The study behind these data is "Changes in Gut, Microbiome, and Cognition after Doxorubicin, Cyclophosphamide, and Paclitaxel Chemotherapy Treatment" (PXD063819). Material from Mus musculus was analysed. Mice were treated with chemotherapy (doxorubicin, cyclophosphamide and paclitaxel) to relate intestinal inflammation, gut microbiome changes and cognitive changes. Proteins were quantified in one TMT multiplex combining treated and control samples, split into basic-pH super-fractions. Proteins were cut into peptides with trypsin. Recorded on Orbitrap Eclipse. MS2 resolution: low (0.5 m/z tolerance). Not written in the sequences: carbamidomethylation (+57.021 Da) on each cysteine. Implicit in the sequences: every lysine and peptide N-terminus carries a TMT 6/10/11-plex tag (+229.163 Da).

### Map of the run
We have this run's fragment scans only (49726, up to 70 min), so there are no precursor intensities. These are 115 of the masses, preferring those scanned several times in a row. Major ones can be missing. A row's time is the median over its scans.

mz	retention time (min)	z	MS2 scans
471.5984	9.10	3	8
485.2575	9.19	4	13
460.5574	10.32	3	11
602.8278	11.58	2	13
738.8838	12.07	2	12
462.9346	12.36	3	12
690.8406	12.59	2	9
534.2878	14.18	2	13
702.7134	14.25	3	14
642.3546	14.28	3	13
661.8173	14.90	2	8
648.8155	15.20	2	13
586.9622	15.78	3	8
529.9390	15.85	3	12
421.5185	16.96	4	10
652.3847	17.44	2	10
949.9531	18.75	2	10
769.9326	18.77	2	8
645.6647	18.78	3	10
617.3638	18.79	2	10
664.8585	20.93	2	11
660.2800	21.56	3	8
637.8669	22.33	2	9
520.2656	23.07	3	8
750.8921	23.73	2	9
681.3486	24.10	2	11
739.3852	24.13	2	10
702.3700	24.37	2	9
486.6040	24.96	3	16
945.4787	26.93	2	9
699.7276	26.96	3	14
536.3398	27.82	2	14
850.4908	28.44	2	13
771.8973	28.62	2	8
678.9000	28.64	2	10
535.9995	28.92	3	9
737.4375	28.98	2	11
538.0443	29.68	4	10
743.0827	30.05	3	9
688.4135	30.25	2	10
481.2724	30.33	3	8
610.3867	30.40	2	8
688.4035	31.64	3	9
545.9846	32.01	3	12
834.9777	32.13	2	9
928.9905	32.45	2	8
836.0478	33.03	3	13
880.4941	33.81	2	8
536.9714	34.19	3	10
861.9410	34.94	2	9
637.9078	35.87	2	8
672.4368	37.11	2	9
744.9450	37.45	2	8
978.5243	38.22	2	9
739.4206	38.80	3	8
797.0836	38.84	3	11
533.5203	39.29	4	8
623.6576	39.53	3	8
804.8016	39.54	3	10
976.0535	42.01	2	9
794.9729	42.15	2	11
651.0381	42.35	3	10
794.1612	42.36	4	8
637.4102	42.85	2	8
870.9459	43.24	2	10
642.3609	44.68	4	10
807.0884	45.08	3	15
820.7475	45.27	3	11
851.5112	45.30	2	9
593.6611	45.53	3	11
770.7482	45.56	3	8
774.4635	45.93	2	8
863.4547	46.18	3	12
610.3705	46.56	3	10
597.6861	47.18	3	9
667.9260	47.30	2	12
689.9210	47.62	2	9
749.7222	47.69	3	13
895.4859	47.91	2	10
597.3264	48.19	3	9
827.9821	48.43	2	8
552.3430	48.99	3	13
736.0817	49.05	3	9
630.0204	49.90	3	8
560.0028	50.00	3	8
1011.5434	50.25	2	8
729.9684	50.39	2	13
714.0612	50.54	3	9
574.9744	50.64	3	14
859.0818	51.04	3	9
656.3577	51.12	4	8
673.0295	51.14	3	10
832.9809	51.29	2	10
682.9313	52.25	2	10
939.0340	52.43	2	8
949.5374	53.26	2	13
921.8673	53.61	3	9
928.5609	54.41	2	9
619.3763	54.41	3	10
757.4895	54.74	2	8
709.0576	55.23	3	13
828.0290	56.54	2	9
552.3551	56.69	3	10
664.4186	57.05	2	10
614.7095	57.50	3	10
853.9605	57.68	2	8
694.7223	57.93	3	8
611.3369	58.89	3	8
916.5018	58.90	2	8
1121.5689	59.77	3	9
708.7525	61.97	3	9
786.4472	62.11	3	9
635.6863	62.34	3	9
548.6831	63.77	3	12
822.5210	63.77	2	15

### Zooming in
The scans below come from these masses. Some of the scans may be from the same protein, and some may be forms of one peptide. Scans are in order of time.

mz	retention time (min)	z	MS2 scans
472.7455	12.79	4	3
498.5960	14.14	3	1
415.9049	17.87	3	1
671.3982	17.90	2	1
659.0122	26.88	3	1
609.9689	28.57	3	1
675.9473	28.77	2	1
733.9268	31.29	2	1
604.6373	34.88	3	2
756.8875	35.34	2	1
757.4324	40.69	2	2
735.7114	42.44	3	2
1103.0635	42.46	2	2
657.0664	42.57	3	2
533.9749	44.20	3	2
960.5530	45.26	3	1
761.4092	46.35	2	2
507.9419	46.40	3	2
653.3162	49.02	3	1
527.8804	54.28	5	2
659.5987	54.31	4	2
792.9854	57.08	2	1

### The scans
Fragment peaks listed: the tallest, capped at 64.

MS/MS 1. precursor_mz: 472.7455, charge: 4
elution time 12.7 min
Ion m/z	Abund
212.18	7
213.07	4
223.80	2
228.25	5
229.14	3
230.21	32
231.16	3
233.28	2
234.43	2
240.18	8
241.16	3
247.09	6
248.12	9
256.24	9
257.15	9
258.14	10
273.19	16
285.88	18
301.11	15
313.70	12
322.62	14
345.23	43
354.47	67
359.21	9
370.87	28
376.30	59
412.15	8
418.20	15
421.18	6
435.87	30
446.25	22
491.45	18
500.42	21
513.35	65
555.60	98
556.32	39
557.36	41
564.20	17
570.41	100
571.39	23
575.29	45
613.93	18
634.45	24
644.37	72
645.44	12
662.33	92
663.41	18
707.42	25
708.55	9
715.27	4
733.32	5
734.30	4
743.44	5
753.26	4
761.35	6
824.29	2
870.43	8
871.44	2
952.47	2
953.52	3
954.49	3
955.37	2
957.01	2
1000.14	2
Best hit: DETSVQEYHGHK, high, 99%
Protein: Prolyl endopeptidase (Prep, Q9QUR6)
Peak assignments:
m/z 570.41: y3
m/z 662.33: b4
m/z 354.47: y4++
m/z 513.35: y2
m/z 376.30: y1
m/z 575.29: b3
m/z 345.23: b1
m/z 435.87: y5++
m/z 707.42: y4
m/z 571.39: y3 M+1
m/z 446.25: a2
m/z 500.42: y6++
m/z 285.88: y3++
m/z 613.93: y8++
m/z 491.45: y6-H2O++
m/z 663.41: b4 M+1
m/z 564.20: y7++
m/z 708.55: y4 M+1
m/z 359.21: y1-NH3
m/z 870.43: y5
m/z 761.35: b5
m/z 743.44: b5-H2O

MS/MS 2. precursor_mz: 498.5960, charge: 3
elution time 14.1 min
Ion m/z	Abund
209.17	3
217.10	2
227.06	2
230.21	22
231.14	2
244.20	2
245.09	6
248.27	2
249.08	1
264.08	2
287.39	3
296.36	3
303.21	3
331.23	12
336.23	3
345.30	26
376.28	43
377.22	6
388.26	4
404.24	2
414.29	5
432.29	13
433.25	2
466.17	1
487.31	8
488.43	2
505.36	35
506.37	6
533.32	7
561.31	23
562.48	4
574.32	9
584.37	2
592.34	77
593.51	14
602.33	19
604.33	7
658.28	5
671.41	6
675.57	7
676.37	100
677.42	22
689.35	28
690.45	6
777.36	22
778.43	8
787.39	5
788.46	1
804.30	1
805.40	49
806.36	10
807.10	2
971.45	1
Best hit: TTEDEPSEK, high, 99%
Protein: Fructose-1,6-bisphosphatase isozyme 2 (Fbp2, P70695)
Peak assignments:
m/z 676.37: b4
m/z 592.34: y3
m/z 805.40: b5
m/z 376.28: y1
m/z 505.36: y2
m/z 689.35: y4
m/z 345.30: y4++
m/z 561.31: b3
m/z 677.42: b4 M+1
m/z 777.36: a5
m/z 593.51: y3 M+1
m/z 432.29: b2
m/z 331.23: b1
m/z 806.36: b5 M+1
m/z 574.32: y3-H2O
m/z 487.31: y2-H2O
m/z 533.32: a3
m/z 506.37: y2 M+1
m/z 377.22: y1 M+1
m/z 690.45: y4 M+1
m/z 671.41: y4-H2O
m/z 414.29: b2-H2O
m/z 787.39: b5-H2O
m/z 562.48: b3 M+1
m/z 303.21: a1
m/z 336.23: y4-H2O++
m/z 404.24: a2
m/z 433.25: b2 M+1
m/z 488.43: y2-H2O M+1
m/z 788.46: b5-H2O M+1

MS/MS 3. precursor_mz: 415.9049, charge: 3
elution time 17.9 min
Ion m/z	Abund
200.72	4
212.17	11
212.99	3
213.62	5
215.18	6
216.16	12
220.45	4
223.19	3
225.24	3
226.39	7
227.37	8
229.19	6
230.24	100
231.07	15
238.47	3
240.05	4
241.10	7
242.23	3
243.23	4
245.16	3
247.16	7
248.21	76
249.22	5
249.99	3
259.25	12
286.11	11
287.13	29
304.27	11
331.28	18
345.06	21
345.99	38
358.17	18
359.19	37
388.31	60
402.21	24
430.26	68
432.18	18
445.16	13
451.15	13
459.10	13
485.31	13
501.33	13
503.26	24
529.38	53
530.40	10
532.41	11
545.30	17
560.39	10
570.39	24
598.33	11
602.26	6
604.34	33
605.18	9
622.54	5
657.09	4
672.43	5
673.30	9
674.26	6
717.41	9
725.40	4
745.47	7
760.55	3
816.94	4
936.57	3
Best hit: EAVITAQER, high, 99%
Protein: Fructose-1,6-bisphosphatase isozyme 2 (Fbp2, P70695)
Peak assignments:
m/z 430.26: b2
m/z 529.38: b3
m/z 359.19: b1 or y6++
m/z 604.34: y5
m/z 287.13: y2-NH3
m/z 402.21: a2
m/z 503.26: y4
m/z 331.28: a1
m/z 432.18: y3
m/z 501.33: a3
m/z 304.27: y2
m/z 286.11: y2-H2O
m/z 530.40: b3 M+1
m/z 717.41: y6
m/z 605.18: y5 M+1
m/z 725.40: b5-H2O

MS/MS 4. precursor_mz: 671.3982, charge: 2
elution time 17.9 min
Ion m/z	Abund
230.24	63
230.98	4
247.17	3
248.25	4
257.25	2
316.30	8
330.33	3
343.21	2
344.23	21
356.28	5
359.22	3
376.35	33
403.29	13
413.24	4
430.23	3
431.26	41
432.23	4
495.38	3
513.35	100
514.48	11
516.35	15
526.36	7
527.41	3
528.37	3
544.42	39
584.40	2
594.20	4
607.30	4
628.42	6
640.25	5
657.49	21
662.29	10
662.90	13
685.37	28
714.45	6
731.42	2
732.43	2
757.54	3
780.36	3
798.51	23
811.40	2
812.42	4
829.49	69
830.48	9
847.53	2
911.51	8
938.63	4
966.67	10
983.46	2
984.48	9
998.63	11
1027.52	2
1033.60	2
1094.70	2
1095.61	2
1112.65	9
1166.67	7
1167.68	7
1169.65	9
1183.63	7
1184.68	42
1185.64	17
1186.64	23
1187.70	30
Best hit: NSIIGDHK, high, 99%
Protein: Meprin A subunit beta (Mep1b, Q61847)
Peak assignments:
m/z 513.35: y2
m/z 829.49: b6
m/z 431.26: b2
m/z 544.42: b3
m/z 376.35: y1
m/z 685.37: y4
m/z 798.51: y5
m/z 657.49: b4
m/z 344.23: b1
m/z 516.35: a3
m/z 403.29: a2
m/z 514.48: y2 M+1
m/z 998.63: y7
m/z 662.29: precursor-H2O++
m/z 966.67: b7
m/z 830.48: b6 M+1
m/z 316.30: a1
m/z 911.51: y6
m/z 526.36: b3-H2O
m/z 628.42: y3
m/z 714.45: b5
m/z 812.42: b6-NH3
m/z 938.63: a7
m/z 432.23: b2 M+1
m/z 413.24: b2-H2O
m/z 359.22: y1-NH3
m/z 495.38: y2-H2O
m/z 811.40: b6-H2O
m/z 343.21: y4++

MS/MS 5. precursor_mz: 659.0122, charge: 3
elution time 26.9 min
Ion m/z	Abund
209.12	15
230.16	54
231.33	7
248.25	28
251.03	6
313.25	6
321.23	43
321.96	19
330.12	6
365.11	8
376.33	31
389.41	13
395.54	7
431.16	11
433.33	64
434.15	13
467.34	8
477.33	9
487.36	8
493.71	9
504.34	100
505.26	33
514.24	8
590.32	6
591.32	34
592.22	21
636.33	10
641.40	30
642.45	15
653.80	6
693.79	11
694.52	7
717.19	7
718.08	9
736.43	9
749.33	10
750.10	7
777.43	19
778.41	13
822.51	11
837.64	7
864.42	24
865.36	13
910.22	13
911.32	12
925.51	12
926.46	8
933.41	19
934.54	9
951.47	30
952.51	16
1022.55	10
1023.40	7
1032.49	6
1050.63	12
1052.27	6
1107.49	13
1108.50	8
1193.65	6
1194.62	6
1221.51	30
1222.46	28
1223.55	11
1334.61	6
Best hit: GSGCWSSVGNIHAGK, high, 99%
Protein: Meprin A subunit beta (Mep1b, Q61847)
Peak assignments:
m/z 504.34: y3
m/z 433.33: y2
m/z 321.23: y4++
m/z 591.32: b4
m/z 505.26: y3 M+1
m/z 376.33: y1
m/z 1221.51: b10
m/z 641.40: y4
m/z 951.47: b7
m/z 1222.46: b10 M+1
m/z 864.42: b6
m/z 777.43: b5
m/z 933.41: b7-H2O
m/z 952.51: b7 M+1
m/z 642.45: y4 M+1
m/z 1107.49: b9
m/z 865.36: b6 M+1
m/z 389.41: b5++
m/z 434.15: y2 M+1
m/z 925.51: y7
m/z 1050.63: b8
m/z 431.16: b3
m/z 736.43: b12++ or y5-H2O
m/z 934.54: b7-H2O M+1
m/z 467.34: b7-H2O++
m/z 926.46: y7 M+1
m/z 487.36: y3-NH3
m/z 1108.50: b9 M+1
m/z 1334.61: b11
m/z 1032.49: b8-H2O

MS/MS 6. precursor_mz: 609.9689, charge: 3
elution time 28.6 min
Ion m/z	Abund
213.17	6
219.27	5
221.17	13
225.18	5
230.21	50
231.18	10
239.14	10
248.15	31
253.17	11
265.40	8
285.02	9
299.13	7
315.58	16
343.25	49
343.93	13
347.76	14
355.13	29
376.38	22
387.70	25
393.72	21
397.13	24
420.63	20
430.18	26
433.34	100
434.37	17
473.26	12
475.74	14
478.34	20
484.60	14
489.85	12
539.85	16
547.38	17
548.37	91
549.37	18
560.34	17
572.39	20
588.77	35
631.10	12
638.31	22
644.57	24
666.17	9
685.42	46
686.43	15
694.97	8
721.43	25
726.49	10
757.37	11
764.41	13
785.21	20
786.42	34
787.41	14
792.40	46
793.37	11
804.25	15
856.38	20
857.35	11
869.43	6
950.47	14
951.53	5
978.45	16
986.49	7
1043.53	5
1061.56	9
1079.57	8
Best hit: FTCM[Oxidation]AWTHDGK, high, 99%
Protein: Prolyl endopeptidase (Prep, Q9QUR6)
Peak assignments:
m/z 433.34: y2
m/z 548.37: y3
m/z 343.25: y4++
m/z 685.42: y4
m/z 786.42: y5
m/z 376.38: y1
m/z 638.31: b3
m/z 393.72: y5++
m/z 572.39: b7++
m/z 856.38: b5
m/z 478.34: b2
m/z 549.37: y3 M+1
m/z 434.37: y2 M+1
m/z 686.43: y4 M+1
m/z 787.41: y5 M+1
m/z 757.37: a4
m/z 857.35: b5 M+1
m/z 726.49: y10++
m/z 1043.53: y7

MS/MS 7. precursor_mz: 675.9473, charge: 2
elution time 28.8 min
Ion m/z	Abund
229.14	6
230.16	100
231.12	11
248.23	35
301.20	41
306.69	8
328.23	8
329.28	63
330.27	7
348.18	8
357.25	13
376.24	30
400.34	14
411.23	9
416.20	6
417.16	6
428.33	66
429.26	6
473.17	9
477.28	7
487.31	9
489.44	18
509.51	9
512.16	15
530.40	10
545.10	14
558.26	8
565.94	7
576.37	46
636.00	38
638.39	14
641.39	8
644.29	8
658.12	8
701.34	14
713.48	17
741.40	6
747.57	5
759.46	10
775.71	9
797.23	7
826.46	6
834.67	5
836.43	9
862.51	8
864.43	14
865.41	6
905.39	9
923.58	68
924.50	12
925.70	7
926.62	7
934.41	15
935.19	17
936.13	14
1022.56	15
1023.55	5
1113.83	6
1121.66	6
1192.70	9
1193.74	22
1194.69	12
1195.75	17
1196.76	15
Best hit: VVPLHSLK, high, 99%
Protein: Prolyl endopeptidase (Prep, Q9QUR6)
Peak assignments:
m/z 923.58: y6
m/z 428.33: b2
m/z 329.28: b1
m/z 576.37: y3
m/z 301.20: a1
m/z 376.24: y1
m/z 489.44: y2
m/z 713.48: y4
m/z 1022.56: y7
m/z 638.39: b4
m/z 400.34: a2
m/z 357.25: y4++
m/z 924.50: y6 M+1
m/z 411.23: b2-NH3
m/z 862.51: b6
m/z 826.46: y5
m/z 429.26: b2 M+1
m/z 1023.55: y7 M+1
m/z 747.57: a5

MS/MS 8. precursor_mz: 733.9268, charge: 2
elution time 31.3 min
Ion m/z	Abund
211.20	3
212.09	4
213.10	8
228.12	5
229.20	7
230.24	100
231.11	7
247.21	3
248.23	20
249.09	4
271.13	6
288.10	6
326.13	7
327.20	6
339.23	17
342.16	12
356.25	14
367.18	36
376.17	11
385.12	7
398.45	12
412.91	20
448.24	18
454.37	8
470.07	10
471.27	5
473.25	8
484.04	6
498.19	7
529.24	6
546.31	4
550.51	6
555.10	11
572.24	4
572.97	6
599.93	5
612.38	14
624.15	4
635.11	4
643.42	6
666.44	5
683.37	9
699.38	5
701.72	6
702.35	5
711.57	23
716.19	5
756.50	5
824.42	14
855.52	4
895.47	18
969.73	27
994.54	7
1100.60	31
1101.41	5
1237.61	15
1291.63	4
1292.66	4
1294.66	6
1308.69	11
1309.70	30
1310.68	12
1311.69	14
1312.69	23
Best hit: HMGGVLAVANIR, high, 99%
Protein: Prolyl endopeptidase (Prep, Q9QUR6)
Peak assignments:
m/z 367.18: b1
m/z 1100.60: y11
m/z 969.73: y10
m/z 711.57: b5
m/z 412.91: b6++
m/z 895.47: b7
m/z 339.23: a1
m/z 824.42: b6
m/z 612.38: b4
m/z 555.10: b3
m/z 470.07: a2
m/z 683.37: a5
m/z 473.25: y4
m/z 498.19: b2
m/z 994.54: b8
m/z 385.12: y3-NH3
m/z 271.13: y2-NH3
m/z 643.42: y6
m/z 288.10: y2
m/z 1101.41: y11 M+1
m/z 756.50: y7
m/z 572.24: y5
m/z 1292.66: b11
m/z 855.52: y8

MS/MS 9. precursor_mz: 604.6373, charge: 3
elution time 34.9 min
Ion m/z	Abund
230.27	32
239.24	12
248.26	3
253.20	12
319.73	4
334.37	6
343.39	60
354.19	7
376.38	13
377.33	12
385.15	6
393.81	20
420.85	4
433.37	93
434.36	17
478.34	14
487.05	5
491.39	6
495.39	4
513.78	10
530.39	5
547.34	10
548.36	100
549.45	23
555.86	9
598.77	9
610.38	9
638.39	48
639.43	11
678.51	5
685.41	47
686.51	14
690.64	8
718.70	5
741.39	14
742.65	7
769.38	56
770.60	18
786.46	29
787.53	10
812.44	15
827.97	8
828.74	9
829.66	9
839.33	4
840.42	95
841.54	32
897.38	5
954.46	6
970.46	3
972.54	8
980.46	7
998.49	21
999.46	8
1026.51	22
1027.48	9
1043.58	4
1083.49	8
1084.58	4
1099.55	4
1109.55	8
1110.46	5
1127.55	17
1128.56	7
Compared with scan 6, this peptide measures about 15.99 Da lighter. The peaks in common include scan 6's y1, y2, y3, y4, y4++, y5, y5++ and y7. Moved by the same mass: that scan's b5 to 840.42.
Best hit: FTCMAWTHDGK, high, 99%
Protein: Prolyl endopeptidase (Prep, Q9QUR6)
Peak assignments:
m/z 548.36: y3
m/z 840.42: b5
m/z 433.37: y2
m/z 343.39: y4++
m/z 769.38: b4
m/z 638.39: b3
m/z 685.41: y4
m/z 841.54: b5 M+1
m/z 786.46: y5
m/z 549.45: y3 M+1
m/z 1026.51: b6
m/z 393.81: y5++
m/z 1127.55: b7
m/z 434.36: y2 M+1
m/z 741.39: a4
m/z 478.34: b2
m/z 686.51: y4 M+1
m/z 376.38: y1
m/z 639.43: b3 M+1
m/z 787.53: y5 M+1
m/z 610.38: a3
m/z 1027.48: b6 M+1
m/z 598.77: precursor-H2O+++
m/z 972.54: y6
m/z 1109.55: b7-H2O
m/z 690.64: b9++
m/z 1128.56: b7 M+1
m/z 530.39: y3-H2O
m/z 1110.46: b7-H2O M+1
m/z 487.05: y6++
m/z 420.85: b5++
m/z 1043.58: y7

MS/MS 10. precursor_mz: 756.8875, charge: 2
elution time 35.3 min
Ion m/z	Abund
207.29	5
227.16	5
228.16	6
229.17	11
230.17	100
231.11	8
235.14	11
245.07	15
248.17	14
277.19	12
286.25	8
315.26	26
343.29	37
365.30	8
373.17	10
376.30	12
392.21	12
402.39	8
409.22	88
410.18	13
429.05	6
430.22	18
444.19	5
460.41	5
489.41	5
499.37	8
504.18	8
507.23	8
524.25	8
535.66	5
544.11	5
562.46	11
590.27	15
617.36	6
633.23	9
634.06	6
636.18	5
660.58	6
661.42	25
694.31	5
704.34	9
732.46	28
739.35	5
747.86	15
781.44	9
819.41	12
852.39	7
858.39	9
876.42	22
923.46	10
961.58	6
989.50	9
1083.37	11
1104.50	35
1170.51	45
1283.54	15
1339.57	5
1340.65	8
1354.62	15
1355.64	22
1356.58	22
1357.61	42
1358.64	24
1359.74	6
Best hit: LSCAASGIDFSR, high, 99%
Protein: Immunoglobulin heavy variable 4-1 (Ighv4-1, A0A075B5R5)
Peak assignments:
m/z 409.22: y3
m/z 1170.51: y11
m/z 343.29: b1
m/z 1104.50: b9
m/z 732.46: b5
m/z 315.26: a1
m/z 661.42: b4
m/z 876.42: b7
m/z 430.22: b2
m/z 590.27: b3
m/z 245.07: y2-NH3
m/z 747.86: precursor-H2O++
m/z 410.18: y3 M+1
m/z 819.41: b6
m/z 392.21: y3-NH3
m/z 1083.37: y10
m/z 562.46: a3
m/z 923.46: y9
m/z 781.44: y7
m/z 989.50: b8
m/z 858.39: b7-H2O
m/z 704.34: a5
m/z 507.23: y4-NH3
m/z 402.39: a2
m/z 524.25: y4
m/z 852.39: y8
m/z 961.58: a8
m/z 694.31: y6

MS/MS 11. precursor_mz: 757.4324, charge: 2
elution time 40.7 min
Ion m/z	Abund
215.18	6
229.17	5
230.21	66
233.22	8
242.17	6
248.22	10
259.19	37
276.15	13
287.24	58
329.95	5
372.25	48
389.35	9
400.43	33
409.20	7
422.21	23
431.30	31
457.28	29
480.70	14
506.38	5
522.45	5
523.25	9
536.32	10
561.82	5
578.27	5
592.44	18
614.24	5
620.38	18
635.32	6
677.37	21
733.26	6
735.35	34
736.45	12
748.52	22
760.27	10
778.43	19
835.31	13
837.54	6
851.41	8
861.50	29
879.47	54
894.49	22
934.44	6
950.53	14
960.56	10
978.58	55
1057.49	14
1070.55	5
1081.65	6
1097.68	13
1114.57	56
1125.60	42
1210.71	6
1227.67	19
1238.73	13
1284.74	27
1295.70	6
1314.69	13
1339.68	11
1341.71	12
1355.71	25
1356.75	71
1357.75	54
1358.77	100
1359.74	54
Best hit: GIGYGTTVFITR, high, 99%
Protein: Meprin A subunit beta (Mep1b, Q61847)
Peak assignments:
m/z 287.24: b1
m/z 1114.57: y10
m/z 978.58: b8
m/z 879.47: b7
m/z 372.25: a2
m/z 1125.60: b9
m/z 259.19: a1
m/z 400.43: b2
m/z 457.28: b3
m/z 861.50: b7-H2O
m/z 894.49: y8
m/z 748.52: precursor-H2O++
m/z 677.37: b5
m/z 1227.67: y11
m/z 778.43: b6
m/z 592.44: a4
m/z 620.38: b4
m/z 950.53: a8
m/z 1057.49: y9
m/z 276.15: y2
m/z 1238.73: b10
m/z 736.45: y6
m/z 1339.68: b11
m/z 536.32: y4
m/z 960.56: b8-H2O
m/z 389.35: y3
m/z 837.54: y7
m/z 635.32: y5
m/z 614.24: y11++

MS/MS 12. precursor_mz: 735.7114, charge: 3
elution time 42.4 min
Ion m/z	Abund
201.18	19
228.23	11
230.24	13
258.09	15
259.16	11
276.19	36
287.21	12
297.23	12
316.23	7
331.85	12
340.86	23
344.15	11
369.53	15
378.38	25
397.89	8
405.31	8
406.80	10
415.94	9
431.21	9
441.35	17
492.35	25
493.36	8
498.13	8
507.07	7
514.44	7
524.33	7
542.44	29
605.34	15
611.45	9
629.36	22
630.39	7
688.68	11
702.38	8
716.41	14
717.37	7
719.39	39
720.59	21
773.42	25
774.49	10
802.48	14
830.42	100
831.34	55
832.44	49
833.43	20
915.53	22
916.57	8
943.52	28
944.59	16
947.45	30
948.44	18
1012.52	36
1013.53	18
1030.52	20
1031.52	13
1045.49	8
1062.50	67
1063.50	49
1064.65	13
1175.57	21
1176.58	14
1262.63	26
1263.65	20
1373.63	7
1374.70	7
Best hit: GPGTSSGGLSIDDINLSETR, high, 99%
Protein: Meprin A subunit beta (Mep1b, Q61847)
Peak assignments:
m/z 830.42: b8
m/z 1062.50: y9
m/z 831.34: b8 M+1
m/z 1063.50: y9 M+1
m/z 719.39: y6
m/z 276.19: y2
m/z 1012.52: b10-H2O
m/z 947.45: y8
m/z 542.44: b4
m/z 943.52: b9
m/z 1262.63: y11
m/z 492.35: y4
m/z 773.42: b7
m/z 629.36: b5
m/z 915.53: a9
m/z 1175.57: y10
m/z 1263.65: y11 M+1
m/z 1030.52: b10
m/z 948.44: y8 M+1
m/z 1013.53: b10-H2O M+1
m/z 441.35: b3
m/z 944.59: b9 M+1
m/z 258.09: y2-H2O
m/z 605.34: y5
m/z 1176.58: y10 M+1
m/z 802.48: a8
m/z 716.41: b6
m/z 1031.52: b10 M+1
m/z 287.21: b1
m/z 688.68: y12++
m/z 774.49: b7 M+1
m/z 493.36: y4 M+1
m/z 405.31: y3
m/z 702.38: y6-NH3
m/z 1045.49: y9-NH3
m/z 1373.63: b13
m/z 717.37: b6 M+1
m/z 524.33: b4-H2O
m/z 630.39: b5 M+1
m/z 1374.70: b13 M+1
m/z 507.07: b10-H2O++
m/z 514.44: a4

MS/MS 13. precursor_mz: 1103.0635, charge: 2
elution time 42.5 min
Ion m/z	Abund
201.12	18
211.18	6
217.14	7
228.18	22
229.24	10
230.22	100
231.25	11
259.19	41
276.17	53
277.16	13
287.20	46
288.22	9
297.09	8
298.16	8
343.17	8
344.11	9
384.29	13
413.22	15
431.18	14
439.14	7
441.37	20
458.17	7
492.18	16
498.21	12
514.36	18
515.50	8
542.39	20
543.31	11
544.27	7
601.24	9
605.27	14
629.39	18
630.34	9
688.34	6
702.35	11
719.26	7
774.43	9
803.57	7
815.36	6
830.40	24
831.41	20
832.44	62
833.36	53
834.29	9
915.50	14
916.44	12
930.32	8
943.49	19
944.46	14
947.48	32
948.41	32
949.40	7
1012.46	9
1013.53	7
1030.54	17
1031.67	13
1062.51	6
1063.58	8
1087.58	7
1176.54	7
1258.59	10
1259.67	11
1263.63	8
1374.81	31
Same neutral mass as scan 12, at another charge and at about the same time. Shared peaks include that scan's b9, b10, y2, y4, y5, y6, y8 and y9.
Best hit: GPGTSSGGLSIDDINLSETR, high, 99%
Protein: Meprin A subunit beta (Mep1b, Q61847)
Peak assignments:
m/z 832.44: y7
m/z 276.17: y2
m/z 287.20: b1
m/z 259.19: a1
m/z 947.48: y8
m/z 830.40: b8
m/z 542.39: b4
m/z 441.37: b3
m/z 943.49: b9
m/z 629.39: b5
m/z 514.36: a4
m/z 1030.54: b10
m/z 492.18: y4
m/z 413.22: a3
m/z 944.46: b9 M+1
m/z 605.27: y5
m/z 915.50: a9
m/z 1031.67: b10 M+1
m/z 384.29: b2
m/z 702.35: y6-NH3
m/z 1258.59: b12
m/z 630.34: b5 M+1
m/z 1012.46: b10-H2O
m/z 719.26: y6
m/z 1062.51: y9
m/z 815.36: y7-NH3

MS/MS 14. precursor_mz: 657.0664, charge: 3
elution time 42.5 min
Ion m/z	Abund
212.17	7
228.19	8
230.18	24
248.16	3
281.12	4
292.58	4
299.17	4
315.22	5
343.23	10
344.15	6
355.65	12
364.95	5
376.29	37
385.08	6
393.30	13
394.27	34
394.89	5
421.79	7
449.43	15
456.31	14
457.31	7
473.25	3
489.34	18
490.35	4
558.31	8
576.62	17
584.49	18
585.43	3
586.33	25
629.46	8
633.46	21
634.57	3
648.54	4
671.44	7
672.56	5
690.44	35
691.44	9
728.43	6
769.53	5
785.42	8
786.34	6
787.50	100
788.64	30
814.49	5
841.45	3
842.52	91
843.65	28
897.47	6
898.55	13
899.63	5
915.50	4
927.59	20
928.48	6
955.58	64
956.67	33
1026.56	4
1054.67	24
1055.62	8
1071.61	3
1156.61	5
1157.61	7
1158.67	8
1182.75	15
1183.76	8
Best hit: LLQSGGGLVQPGGSLK, high, 99%
Protein: Immunoglobulin heavy variable 4-1 (Ighv4-1, A0A075B5R5)
Peak assignments:
m/z 787.50: y6
m/z 842.52: b7
m/z 955.58: b8
m/z 376.29: y1
m/z 690.44: y5
m/z 394.27: y6++
m/z 956.67: b8 M+1
m/z 788.64: y6 M+1
m/z 843.65: b7 M+1
m/z 1054.67: b9
m/z 633.46: y4
m/z 927.59: a8
m/z 584.49: b3
m/z 489.34: y2
m/z 1182.75: b10
m/z 456.31: b2
m/z 393.30: b6++
m/z 898.55: y7-NH3
m/z 343.23: b1
m/z 691.44: y5 M+1
m/z 1055.62: b9 M+1
m/z 785.42: b6
m/z 558.31: y3-H2O
m/z 1183.76: b10 M+1
m/z 671.44: b4
m/z 897.47: y7-H2O
m/z 728.43: b5
m/z 315.22: a1
m/z 899.63: y7-NH3 M+1
m/z 769.53: y6-H2O
m/z 915.50: y7
m/z 490.35: y2 M+1
m/z 634.57: y4 M+1
m/z 585.43: b3 M+1

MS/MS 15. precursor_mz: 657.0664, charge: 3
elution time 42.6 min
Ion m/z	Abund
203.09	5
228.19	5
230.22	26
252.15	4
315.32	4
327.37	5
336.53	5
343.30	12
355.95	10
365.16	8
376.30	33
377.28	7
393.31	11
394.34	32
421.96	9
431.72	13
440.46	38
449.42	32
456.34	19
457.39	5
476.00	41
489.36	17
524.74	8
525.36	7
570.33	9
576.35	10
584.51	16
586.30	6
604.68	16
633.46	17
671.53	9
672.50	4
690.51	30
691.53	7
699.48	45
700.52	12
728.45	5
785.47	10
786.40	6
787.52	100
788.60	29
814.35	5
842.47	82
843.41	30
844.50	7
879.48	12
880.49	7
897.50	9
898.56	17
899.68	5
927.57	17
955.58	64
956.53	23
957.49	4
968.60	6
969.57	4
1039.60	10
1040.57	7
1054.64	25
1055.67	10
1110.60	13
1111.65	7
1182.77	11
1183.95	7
Same precursor as scan 14 and at about the same time. Shared peaks include scan 14's b9, b10, y1, y2, y4, y5, y6 and y6++.
Best hit: LLQSGGGLVQPGGSLK, high, 99%
Protein: Immunoglobulin heavy variable 4-1 (Ighv4-1, A0A075B5R5)
Peak assignments:
m/z 787.52: y6
m/z 842.47: b7
m/z 955.58: b8
m/z 376.30: y1
m/z 394.34: y6++
m/z 690.51: y5
m/z 843.41: b7 M+1
m/z 788.60: y6 M+1
m/z 1054.64: b9
m/z 956.53: b8 M+1
m/z 456.34: b2
m/z 633.46: y4
m/z 489.36: y2
m/z 898.56: y7-NH3
m/z 584.51: b3
m/z 343.30: b1
m/z 393.31: b6++
m/z 1182.77: b10
m/z 576.35: y3
m/z 785.47: b6
m/z 1055.67: b9 M+1
m/z 421.96: b7++
m/z 671.53: b4
m/z 897.50: y7-H2O
m/z 377.28: y1 M+1
m/z 1183.95: b10 M+1
m/z 691.53: y5 M+1
m/z 786.40: b6 M+1
m/z 899.68: y7-NH3 M+1
m/z 457.39: b2 M+1
m/z 728.45: b5
m/z 315.32: a1

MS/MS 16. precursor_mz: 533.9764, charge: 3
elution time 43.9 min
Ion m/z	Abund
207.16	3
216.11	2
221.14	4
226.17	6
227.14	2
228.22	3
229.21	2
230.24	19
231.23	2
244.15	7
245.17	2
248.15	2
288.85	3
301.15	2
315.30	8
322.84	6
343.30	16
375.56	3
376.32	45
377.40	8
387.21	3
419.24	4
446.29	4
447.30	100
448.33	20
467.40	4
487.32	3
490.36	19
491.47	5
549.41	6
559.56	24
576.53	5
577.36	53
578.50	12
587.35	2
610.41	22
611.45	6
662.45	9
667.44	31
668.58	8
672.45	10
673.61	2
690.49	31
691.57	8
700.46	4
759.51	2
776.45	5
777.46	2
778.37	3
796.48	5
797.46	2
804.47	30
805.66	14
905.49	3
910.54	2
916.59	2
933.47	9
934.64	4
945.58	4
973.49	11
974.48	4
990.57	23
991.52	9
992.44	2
Best hit: IFSLNEGYAK, high, 99%
Protein: Fructose-1,6-bisphosphatase isozyme 2 (Fbp2, P70695)
Peak assignments:
m/z 447.30: y2
m/z 577.36: b3 or b8++
m/z 376.32: y1
m/z 690.49: b4
m/z 667.44: y4
m/z 804.47: b5
m/z 990.57: b7
m/z 610.41: y3
m/z 448.33: y2 M+1
m/z 490.36: b2
m/z 343.30: b1
m/z 805.66: b5 M+1
m/z 672.45: b4-H2O
m/z 933.47: b6
m/z 991.52: b7 M+1
m/z 662.45: a4
m/z 691.57: b4 M+1
m/z 315.30: a1
m/z 668.58: y4 M+1
m/z 377.40: y1 M+1
m/z 549.41: a3
m/z 611.45: y3 M+1
m/z 796.48: y5
m/z 491.47: b2 M+1
m/z 934.64: b6 M+1
m/z 467.40: b6++
m/z 673.61: b4-H2O M+1
m/z 797.46: y5 M+1
m/z 910.54: y6

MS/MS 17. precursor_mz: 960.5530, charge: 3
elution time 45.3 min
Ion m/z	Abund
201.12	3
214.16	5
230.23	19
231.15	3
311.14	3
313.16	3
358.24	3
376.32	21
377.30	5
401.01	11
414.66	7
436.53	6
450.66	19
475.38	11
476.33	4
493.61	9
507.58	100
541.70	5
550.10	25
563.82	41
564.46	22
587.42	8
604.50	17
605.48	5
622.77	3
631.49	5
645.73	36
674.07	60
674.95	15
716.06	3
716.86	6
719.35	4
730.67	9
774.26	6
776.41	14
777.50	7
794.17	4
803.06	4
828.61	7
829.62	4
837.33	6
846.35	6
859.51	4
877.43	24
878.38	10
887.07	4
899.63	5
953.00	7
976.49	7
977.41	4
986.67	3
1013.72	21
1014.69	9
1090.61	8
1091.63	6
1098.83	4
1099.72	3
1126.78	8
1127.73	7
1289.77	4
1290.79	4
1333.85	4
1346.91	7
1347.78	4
Best hit: KAGLANLYGISGSVNVTGDEVK, high, 99%
Protein: Fructose-1,6-bisphosphatase isozyme 2 (Fbp2, P70695)
Peak assignments:
m/z 507.58: b6++
m/z 674.07: b9++
m/z 563.82: b7++
m/z 645.73: b8++
m/z 877.43: y6 or y15++
m/z 1013.72: b6
m/z 376.32: y1
m/z 450.66: b5++
m/z 604.50: y3
m/z 776.41: y5
m/z 475.38: y2
m/z 730.67: b10++
m/z 1014.69: b6 M+1
m/z 1126.78: b7
m/z 1090.61: y8
m/z 1127.73: b7 M+1
m/z 777.50: y5 M+1
m/z 1346.91: b9
m/z 828.61: b4
m/z 976.49: y7
m/z 1091.63: y8 M+1
m/z 377.30: y1 M+1
m/z 605.48: y3 M+1
m/z 899.63: b5
m/z 1333.85: y11
m/z 1290.79: b8 M+1
m/z 1289.77: b8
m/z 829.62: b4 M+1
m/z 859.51: y6-H2O
m/z 476.33: y2 M+1
m/z 977.41: y7 M+1
m/z 1347.78: b9 M+1
m/z 719.35: y4

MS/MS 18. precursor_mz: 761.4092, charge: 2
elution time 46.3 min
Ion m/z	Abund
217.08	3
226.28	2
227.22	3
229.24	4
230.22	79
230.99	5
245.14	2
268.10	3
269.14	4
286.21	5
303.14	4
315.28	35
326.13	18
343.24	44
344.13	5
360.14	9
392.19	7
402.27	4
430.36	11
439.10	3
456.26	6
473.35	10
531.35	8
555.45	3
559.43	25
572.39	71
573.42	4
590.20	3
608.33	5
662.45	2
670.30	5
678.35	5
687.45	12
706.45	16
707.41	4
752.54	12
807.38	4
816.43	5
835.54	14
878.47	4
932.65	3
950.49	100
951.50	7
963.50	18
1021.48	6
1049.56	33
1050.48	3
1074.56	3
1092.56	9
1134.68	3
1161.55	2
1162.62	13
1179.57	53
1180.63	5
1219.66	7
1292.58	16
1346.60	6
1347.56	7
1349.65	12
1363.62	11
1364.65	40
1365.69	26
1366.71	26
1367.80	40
Best hit: ISEFEDVIGQR, high, 99%
Protein: Meprin A subunit beta (Mep1b, Q61847)
Peak assignments:
m/z 950.49: b6
m/z 572.39: y5
m/z 1179.57: y10
m/z 343.24: b1
m/z 315.28: a1
m/z 1049.56: b7
m/z 559.43: b3
m/z 963.50: y8
m/z 706.45: b4
m/z 835.54: b5
m/z 1162.62: b8
m/z 687.45: y6
m/z 752.54: precursor-H2O++
m/z 430.36: b2
m/z 473.35: y4
m/z 360.14: y3
m/z 1092.56: y9
m/z 531.35: a3
m/z 951.50: b6 M+1
m/z 1219.66: b9
m/z 456.26: y4-NH3
m/z 286.21: y2-NH3
m/z 816.43: y7
m/z 1180.63: y10 M+1
m/z 670.30: y6-NH3
m/z 678.35: a4
m/z 303.14: y2
m/z 707.41: b4 M+1
m/z 573.42: y5 M+1
m/z 402.27: a2
m/z 1050.48: b7 M+1
m/z 1074.56: y9-H2O
m/z 555.45: y5-NH3
m/z 1134.68: a8
m/z 1161.55: y10-H2O

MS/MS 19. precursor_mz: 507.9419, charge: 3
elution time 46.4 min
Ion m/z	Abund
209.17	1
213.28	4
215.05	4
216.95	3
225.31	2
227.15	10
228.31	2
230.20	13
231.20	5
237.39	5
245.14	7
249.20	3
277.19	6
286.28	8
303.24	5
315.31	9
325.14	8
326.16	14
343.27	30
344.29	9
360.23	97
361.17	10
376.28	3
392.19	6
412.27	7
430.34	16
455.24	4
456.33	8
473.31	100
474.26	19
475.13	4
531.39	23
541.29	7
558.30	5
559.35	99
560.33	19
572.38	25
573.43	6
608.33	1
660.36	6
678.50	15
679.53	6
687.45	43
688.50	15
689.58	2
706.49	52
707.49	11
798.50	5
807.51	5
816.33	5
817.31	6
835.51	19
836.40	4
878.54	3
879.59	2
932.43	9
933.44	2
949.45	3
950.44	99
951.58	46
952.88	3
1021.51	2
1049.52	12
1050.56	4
Same neutral mass as scan 18, in a different charge state and at about the same time. The peaks in common include that scan's b6, b7, y2, y3, y4, y5, y6 and y7.
Best hit: ISEFEDVIGQR, high, 99%
Protein: Meprin A subunit beta (Mep1b, Q61847)
Peak assignments:
m/z 473.31: y4
m/z 559.35: b3
m/z 950.44: b6
m/z 360.23: y3
m/z 706.49: b4
m/z 951.58: b6 M+1
m/z 687.45: y6
m/z 343.27: b1
m/z 572.38: y5
m/z 531.39: a3
m/z 474.26: y4 M+1
m/z 835.51: b5
m/z 560.33: b3 M+1
m/z 430.34: b2
m/z 678.50: a4
m/z 688.50: y6 M+1
m/z 1049.52: b7
m/z 707.49: b4 M+1
m/z 361.17: y3 M+1
m/z 932.43: b6-H2O
m/z 315.31: a1
m/z 456.33: y4-NH3
m/z 541.29: b3-H2O
m/z 412.27: b2-H2O
m/z 573.43: y5 M+1
m/z 816.33: y7
m/z 303.24: y2
m/z 1050.56: b7 M+1
m/z 836.40: b5 M+1
m/z 933.44: b6-H2O M+1

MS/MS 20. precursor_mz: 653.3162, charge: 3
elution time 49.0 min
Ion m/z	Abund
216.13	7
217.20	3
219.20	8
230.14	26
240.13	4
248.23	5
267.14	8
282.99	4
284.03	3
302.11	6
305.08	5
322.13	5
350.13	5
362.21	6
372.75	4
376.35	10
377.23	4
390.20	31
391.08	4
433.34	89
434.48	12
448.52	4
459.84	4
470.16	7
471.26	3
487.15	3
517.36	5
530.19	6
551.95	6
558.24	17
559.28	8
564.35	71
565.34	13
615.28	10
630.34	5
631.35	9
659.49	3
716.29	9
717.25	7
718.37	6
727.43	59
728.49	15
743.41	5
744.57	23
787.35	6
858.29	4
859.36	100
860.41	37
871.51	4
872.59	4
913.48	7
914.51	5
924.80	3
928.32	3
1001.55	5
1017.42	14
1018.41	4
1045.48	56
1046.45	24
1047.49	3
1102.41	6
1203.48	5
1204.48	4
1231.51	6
Best hit: CPAGEDWWYMGK, high, 99%
Protein: Meprin A subunit beta (Mep1b, Q61847)
Peak assignments:
m/z 859.36: b6
m/z 433.34: y2
m/z 564.35: y3
m/z 727.43: y4
m/z 1045.48: b7
m/z 860.41: b6 M+1
m/z 390.20: b1
m/z 1046.45: b7 M+1
m/z 558.24: b3
m/z 728.49: y4 M+1
m/z 565.34: y3 M+1
m/z 434.48: y2 M+1
m/z 376.35: y1
m/z 615.28: b4
m/z 716.29: a5
m/z 559.28: b3 M+1
m/z 913.48: y5
m/z 362.21: a1
m/z 1231.51: b8
m/z 391.08: b1 M+1

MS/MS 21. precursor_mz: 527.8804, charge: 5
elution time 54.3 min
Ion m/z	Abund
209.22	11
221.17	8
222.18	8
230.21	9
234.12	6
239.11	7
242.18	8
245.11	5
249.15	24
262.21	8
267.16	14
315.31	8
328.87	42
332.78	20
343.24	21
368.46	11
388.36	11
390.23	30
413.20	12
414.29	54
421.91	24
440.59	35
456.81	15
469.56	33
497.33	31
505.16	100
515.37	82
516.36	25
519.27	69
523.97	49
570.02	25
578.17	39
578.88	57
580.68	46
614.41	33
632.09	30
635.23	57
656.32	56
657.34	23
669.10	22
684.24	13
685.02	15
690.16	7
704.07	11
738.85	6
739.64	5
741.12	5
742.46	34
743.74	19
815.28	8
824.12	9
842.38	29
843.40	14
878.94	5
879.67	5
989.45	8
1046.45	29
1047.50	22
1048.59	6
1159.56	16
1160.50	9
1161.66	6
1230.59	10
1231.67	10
Best hit: IATVQHEFLHALGFWHEQSR, high, 99%
Protein: Meprin A subunit beta (Mep1b, Q61847)
Peak assignments:
m/z 505.16: b7++
m/z 515.37: b3
m/z 519.27: y4
m/z 635.23: b9++
m/z 656.32: y5
m/z 414.29: b2
m/z 328.87: y5++
m/z 440.59: b6++
m/z 742.46: b5
m/z 469.56: b10+++
m/z 614.41: b4
m/z 497.33: b3-H2O
m/z 632.09: y15+++
m/z 390.23: y3
m/z 1046.45: y8
m/z 842.38: y6
m/z 516.36: b3 M+1
m/z 421.91: y6++
m/z 657.34: y5 M+1
m/z 1047.50: y8 M+1
m/z 343.24: b1
m/z 1159.56: y9
m/z 456.81: y11+++
m/z 843.40: y6 M+1
m/z 684.24: y11++
m/z 1230.59: y10
m/z 824.12: b13++
m/z 1160.50: y9 M+1
m/z 262.21: y2
m/z 315.31: a1
m/z 989.45: y7
m/z 738.85: b11++
m/z 879.67: b6
m/z 245.11: y2-NH3
m/z 741.12: y12++
m/z 878.94: y14++

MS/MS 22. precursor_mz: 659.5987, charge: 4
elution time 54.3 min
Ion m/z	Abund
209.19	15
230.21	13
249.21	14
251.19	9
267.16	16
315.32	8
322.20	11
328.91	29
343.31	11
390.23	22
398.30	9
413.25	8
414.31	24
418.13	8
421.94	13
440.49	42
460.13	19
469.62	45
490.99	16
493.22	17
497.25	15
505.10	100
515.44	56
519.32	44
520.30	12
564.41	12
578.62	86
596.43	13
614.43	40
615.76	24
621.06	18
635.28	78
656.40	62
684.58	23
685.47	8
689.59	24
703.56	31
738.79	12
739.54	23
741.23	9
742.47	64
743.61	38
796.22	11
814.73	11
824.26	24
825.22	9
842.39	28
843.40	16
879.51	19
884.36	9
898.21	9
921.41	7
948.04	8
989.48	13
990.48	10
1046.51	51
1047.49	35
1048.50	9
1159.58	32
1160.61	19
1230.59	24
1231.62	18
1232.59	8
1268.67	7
The same neutral mass as scan 21, in a different charge state and at about the same time. Recurring here: that scan's y6, y6++, y7, y8, y9, y10, y11++ and y12++.
Best hit: IATVQHEFLHALGFWHEQSR, high, 99%
Protein: Meprin A subunit beta (Mep1b, Q61847)
Peak assignments:
m/z 505.10: b7++
m/z 578.62: b8++
m/z 635.28: b9++
m/z 742.47: b5
m/z 656.40: y5
m/z 515.44: b3
m/z 1046.51: y8
m/z 469.62: b10+++
m/z 519.32: y4
m/z 440.49: b6++
m/z 614.43: b4
m/z 743.61: b5 M+1
m/z 1047.49: y8 M+1
m/z 1159.58: y9
m/z 703.56: b10++
m/z 328.91: y5++
m/z 842.39: y6
m/z 824.26: b13++
m/z 1230.59: y10
m/z 414.31: b2
m/z 615.76: y10++
m/z 684.58: y11++
m/z 390.23: y3
m/z 1160.61: y9 M+1
m/z 879.51: b6
m/z 1231.62: y10 M+1
m/z 493.22: b11+++
m/z 843.40: y6 M+1
m/z 497.25: b3-H2O
m/z 989.48: y7
m/z 596.43: b4-H2O
m/z 421.94: y6++
m/z 520.30: y4 M+1
m/z 738.79: b11++
m/z 343.31: b1
m/z 814.73: y13++
m/z 990.48: y7 M+1
m/z 741.23: y12++
m/z 315.32: a1
m/z 1268.67: b9

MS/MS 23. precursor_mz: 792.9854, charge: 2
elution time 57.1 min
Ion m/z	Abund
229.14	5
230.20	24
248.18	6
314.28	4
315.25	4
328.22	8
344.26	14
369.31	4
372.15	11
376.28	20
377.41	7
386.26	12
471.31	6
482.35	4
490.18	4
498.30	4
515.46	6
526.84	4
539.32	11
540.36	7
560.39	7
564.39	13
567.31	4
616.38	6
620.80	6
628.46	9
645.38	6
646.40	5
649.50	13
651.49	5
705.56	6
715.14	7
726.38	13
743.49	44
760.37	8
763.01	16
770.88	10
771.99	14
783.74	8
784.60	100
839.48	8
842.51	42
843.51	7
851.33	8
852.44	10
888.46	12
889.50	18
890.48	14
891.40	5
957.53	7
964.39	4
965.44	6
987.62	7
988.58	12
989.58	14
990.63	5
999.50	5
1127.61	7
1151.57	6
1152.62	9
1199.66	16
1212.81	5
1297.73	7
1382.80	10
Best hit: RLEDILTGLGLR, high, 99%
Protein: Haloacid dehalogenase-like hydrolase domain-containing protein 3 (Hdhd3, Q9CYW4)
Peak assignments:
m/z 743.49: b4
m/z 842.51: y8
m/z 1199.66: y11
m/z 726.38: b4-NH3
m/z 564.39: b8++
m/z 649.50: b10++
m/z 386.26: b1
m/z 1382.80: a11
m/z 628.46: b3
m/z 328.22: y3-NH3
m/z 839.48: b5-NH3
m/z 957.53: y9
m/z 1297.73: b10
m/z 1127.61: b8
m/z 843.51: y8 M+1
m/z 471.31: a2
m/z 616.38: y6
m/z 515.46: y5
m/z 1212.81: a9
m/z 482.35: b2-NH3
m/z 498.30: y5-NH3

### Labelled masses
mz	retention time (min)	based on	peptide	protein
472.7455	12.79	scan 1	DETSVQEYHGHK	Prep
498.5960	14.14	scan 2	TTEDEPSEK	Fbp2
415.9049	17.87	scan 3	EAVITAQER	Fbp2
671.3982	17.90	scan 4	NSIIGDHK	Mep1b
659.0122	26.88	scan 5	GSGCWSSVGNIHAGK	Mep1b
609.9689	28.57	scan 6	FTCM[Oxidation]AWTHDGK	Prep
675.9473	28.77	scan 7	VVPLHSLK	Prep
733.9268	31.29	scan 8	HMGGVLAVANIR	Prep
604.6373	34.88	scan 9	FTCMAWTHDGK	Prep
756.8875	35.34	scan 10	LSCAASGIDFSR	Ighv4-1
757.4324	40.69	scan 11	GIGYGTTVFITR	Mep1b
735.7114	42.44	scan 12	GPGTSSGGLSIDDINLSETR	Mep1b
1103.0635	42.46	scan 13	GPGTSSGGLSIDDINLSETR	Mep1b
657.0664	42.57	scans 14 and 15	LLQSGGGLVQPGGSLK	Ighv4-1
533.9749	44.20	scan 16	IFSLNEGYAK	Fbp2
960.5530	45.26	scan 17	KAGLANLYGISGSVNVTGDEVK	Fbp2
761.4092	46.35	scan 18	ISEFEDVIGQR	Mep1b
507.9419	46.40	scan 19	ISEFEDVIGQR	Mep1b
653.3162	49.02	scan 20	CPAGEDWWYMGK	Mep1b
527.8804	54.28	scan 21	IATVQHEFLHALGFWHEQSR	Mep1b
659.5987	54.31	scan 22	IATVQHEFLHALGFWHEQSR	Mep1b
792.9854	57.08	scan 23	RLEDILTGLGLR	Hdhd3

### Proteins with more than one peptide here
- Scans 1, 6, 7, 8 and 9: 4 peptides of Prolyl endopeptidase (Prep, Q9QUR6). These scans cover residues 12-23, 173-183, 494-505 and 644-651 of its 710 residues.
- Scans 2, 3, 16 and 17: 4 peptides of Fructose-1,6-bisphosphatase isozyme 2 (Fbp2, P70695). These scans cover residues 51-72, 102-110, 143-151 and 209-218 of its 339 residues.
- Scans 4, 5, 11, 12, 13, 18, 19, 20, 21 and 22: 7 peptides of Meprin A subunit beta (Mep1b, Q61847). These scans cover residues 63-70, 122-136, 148-167, 229-239, 408-427, 555-566 and 633-644 of its 704 residues.
- Scans 10, 14 and 15: 2 peptides of Immunoglobulin heavy variable 4-1 (Ighv4-1, A0A075B5R5). These scans cover residues 22-49 of its 116 residues.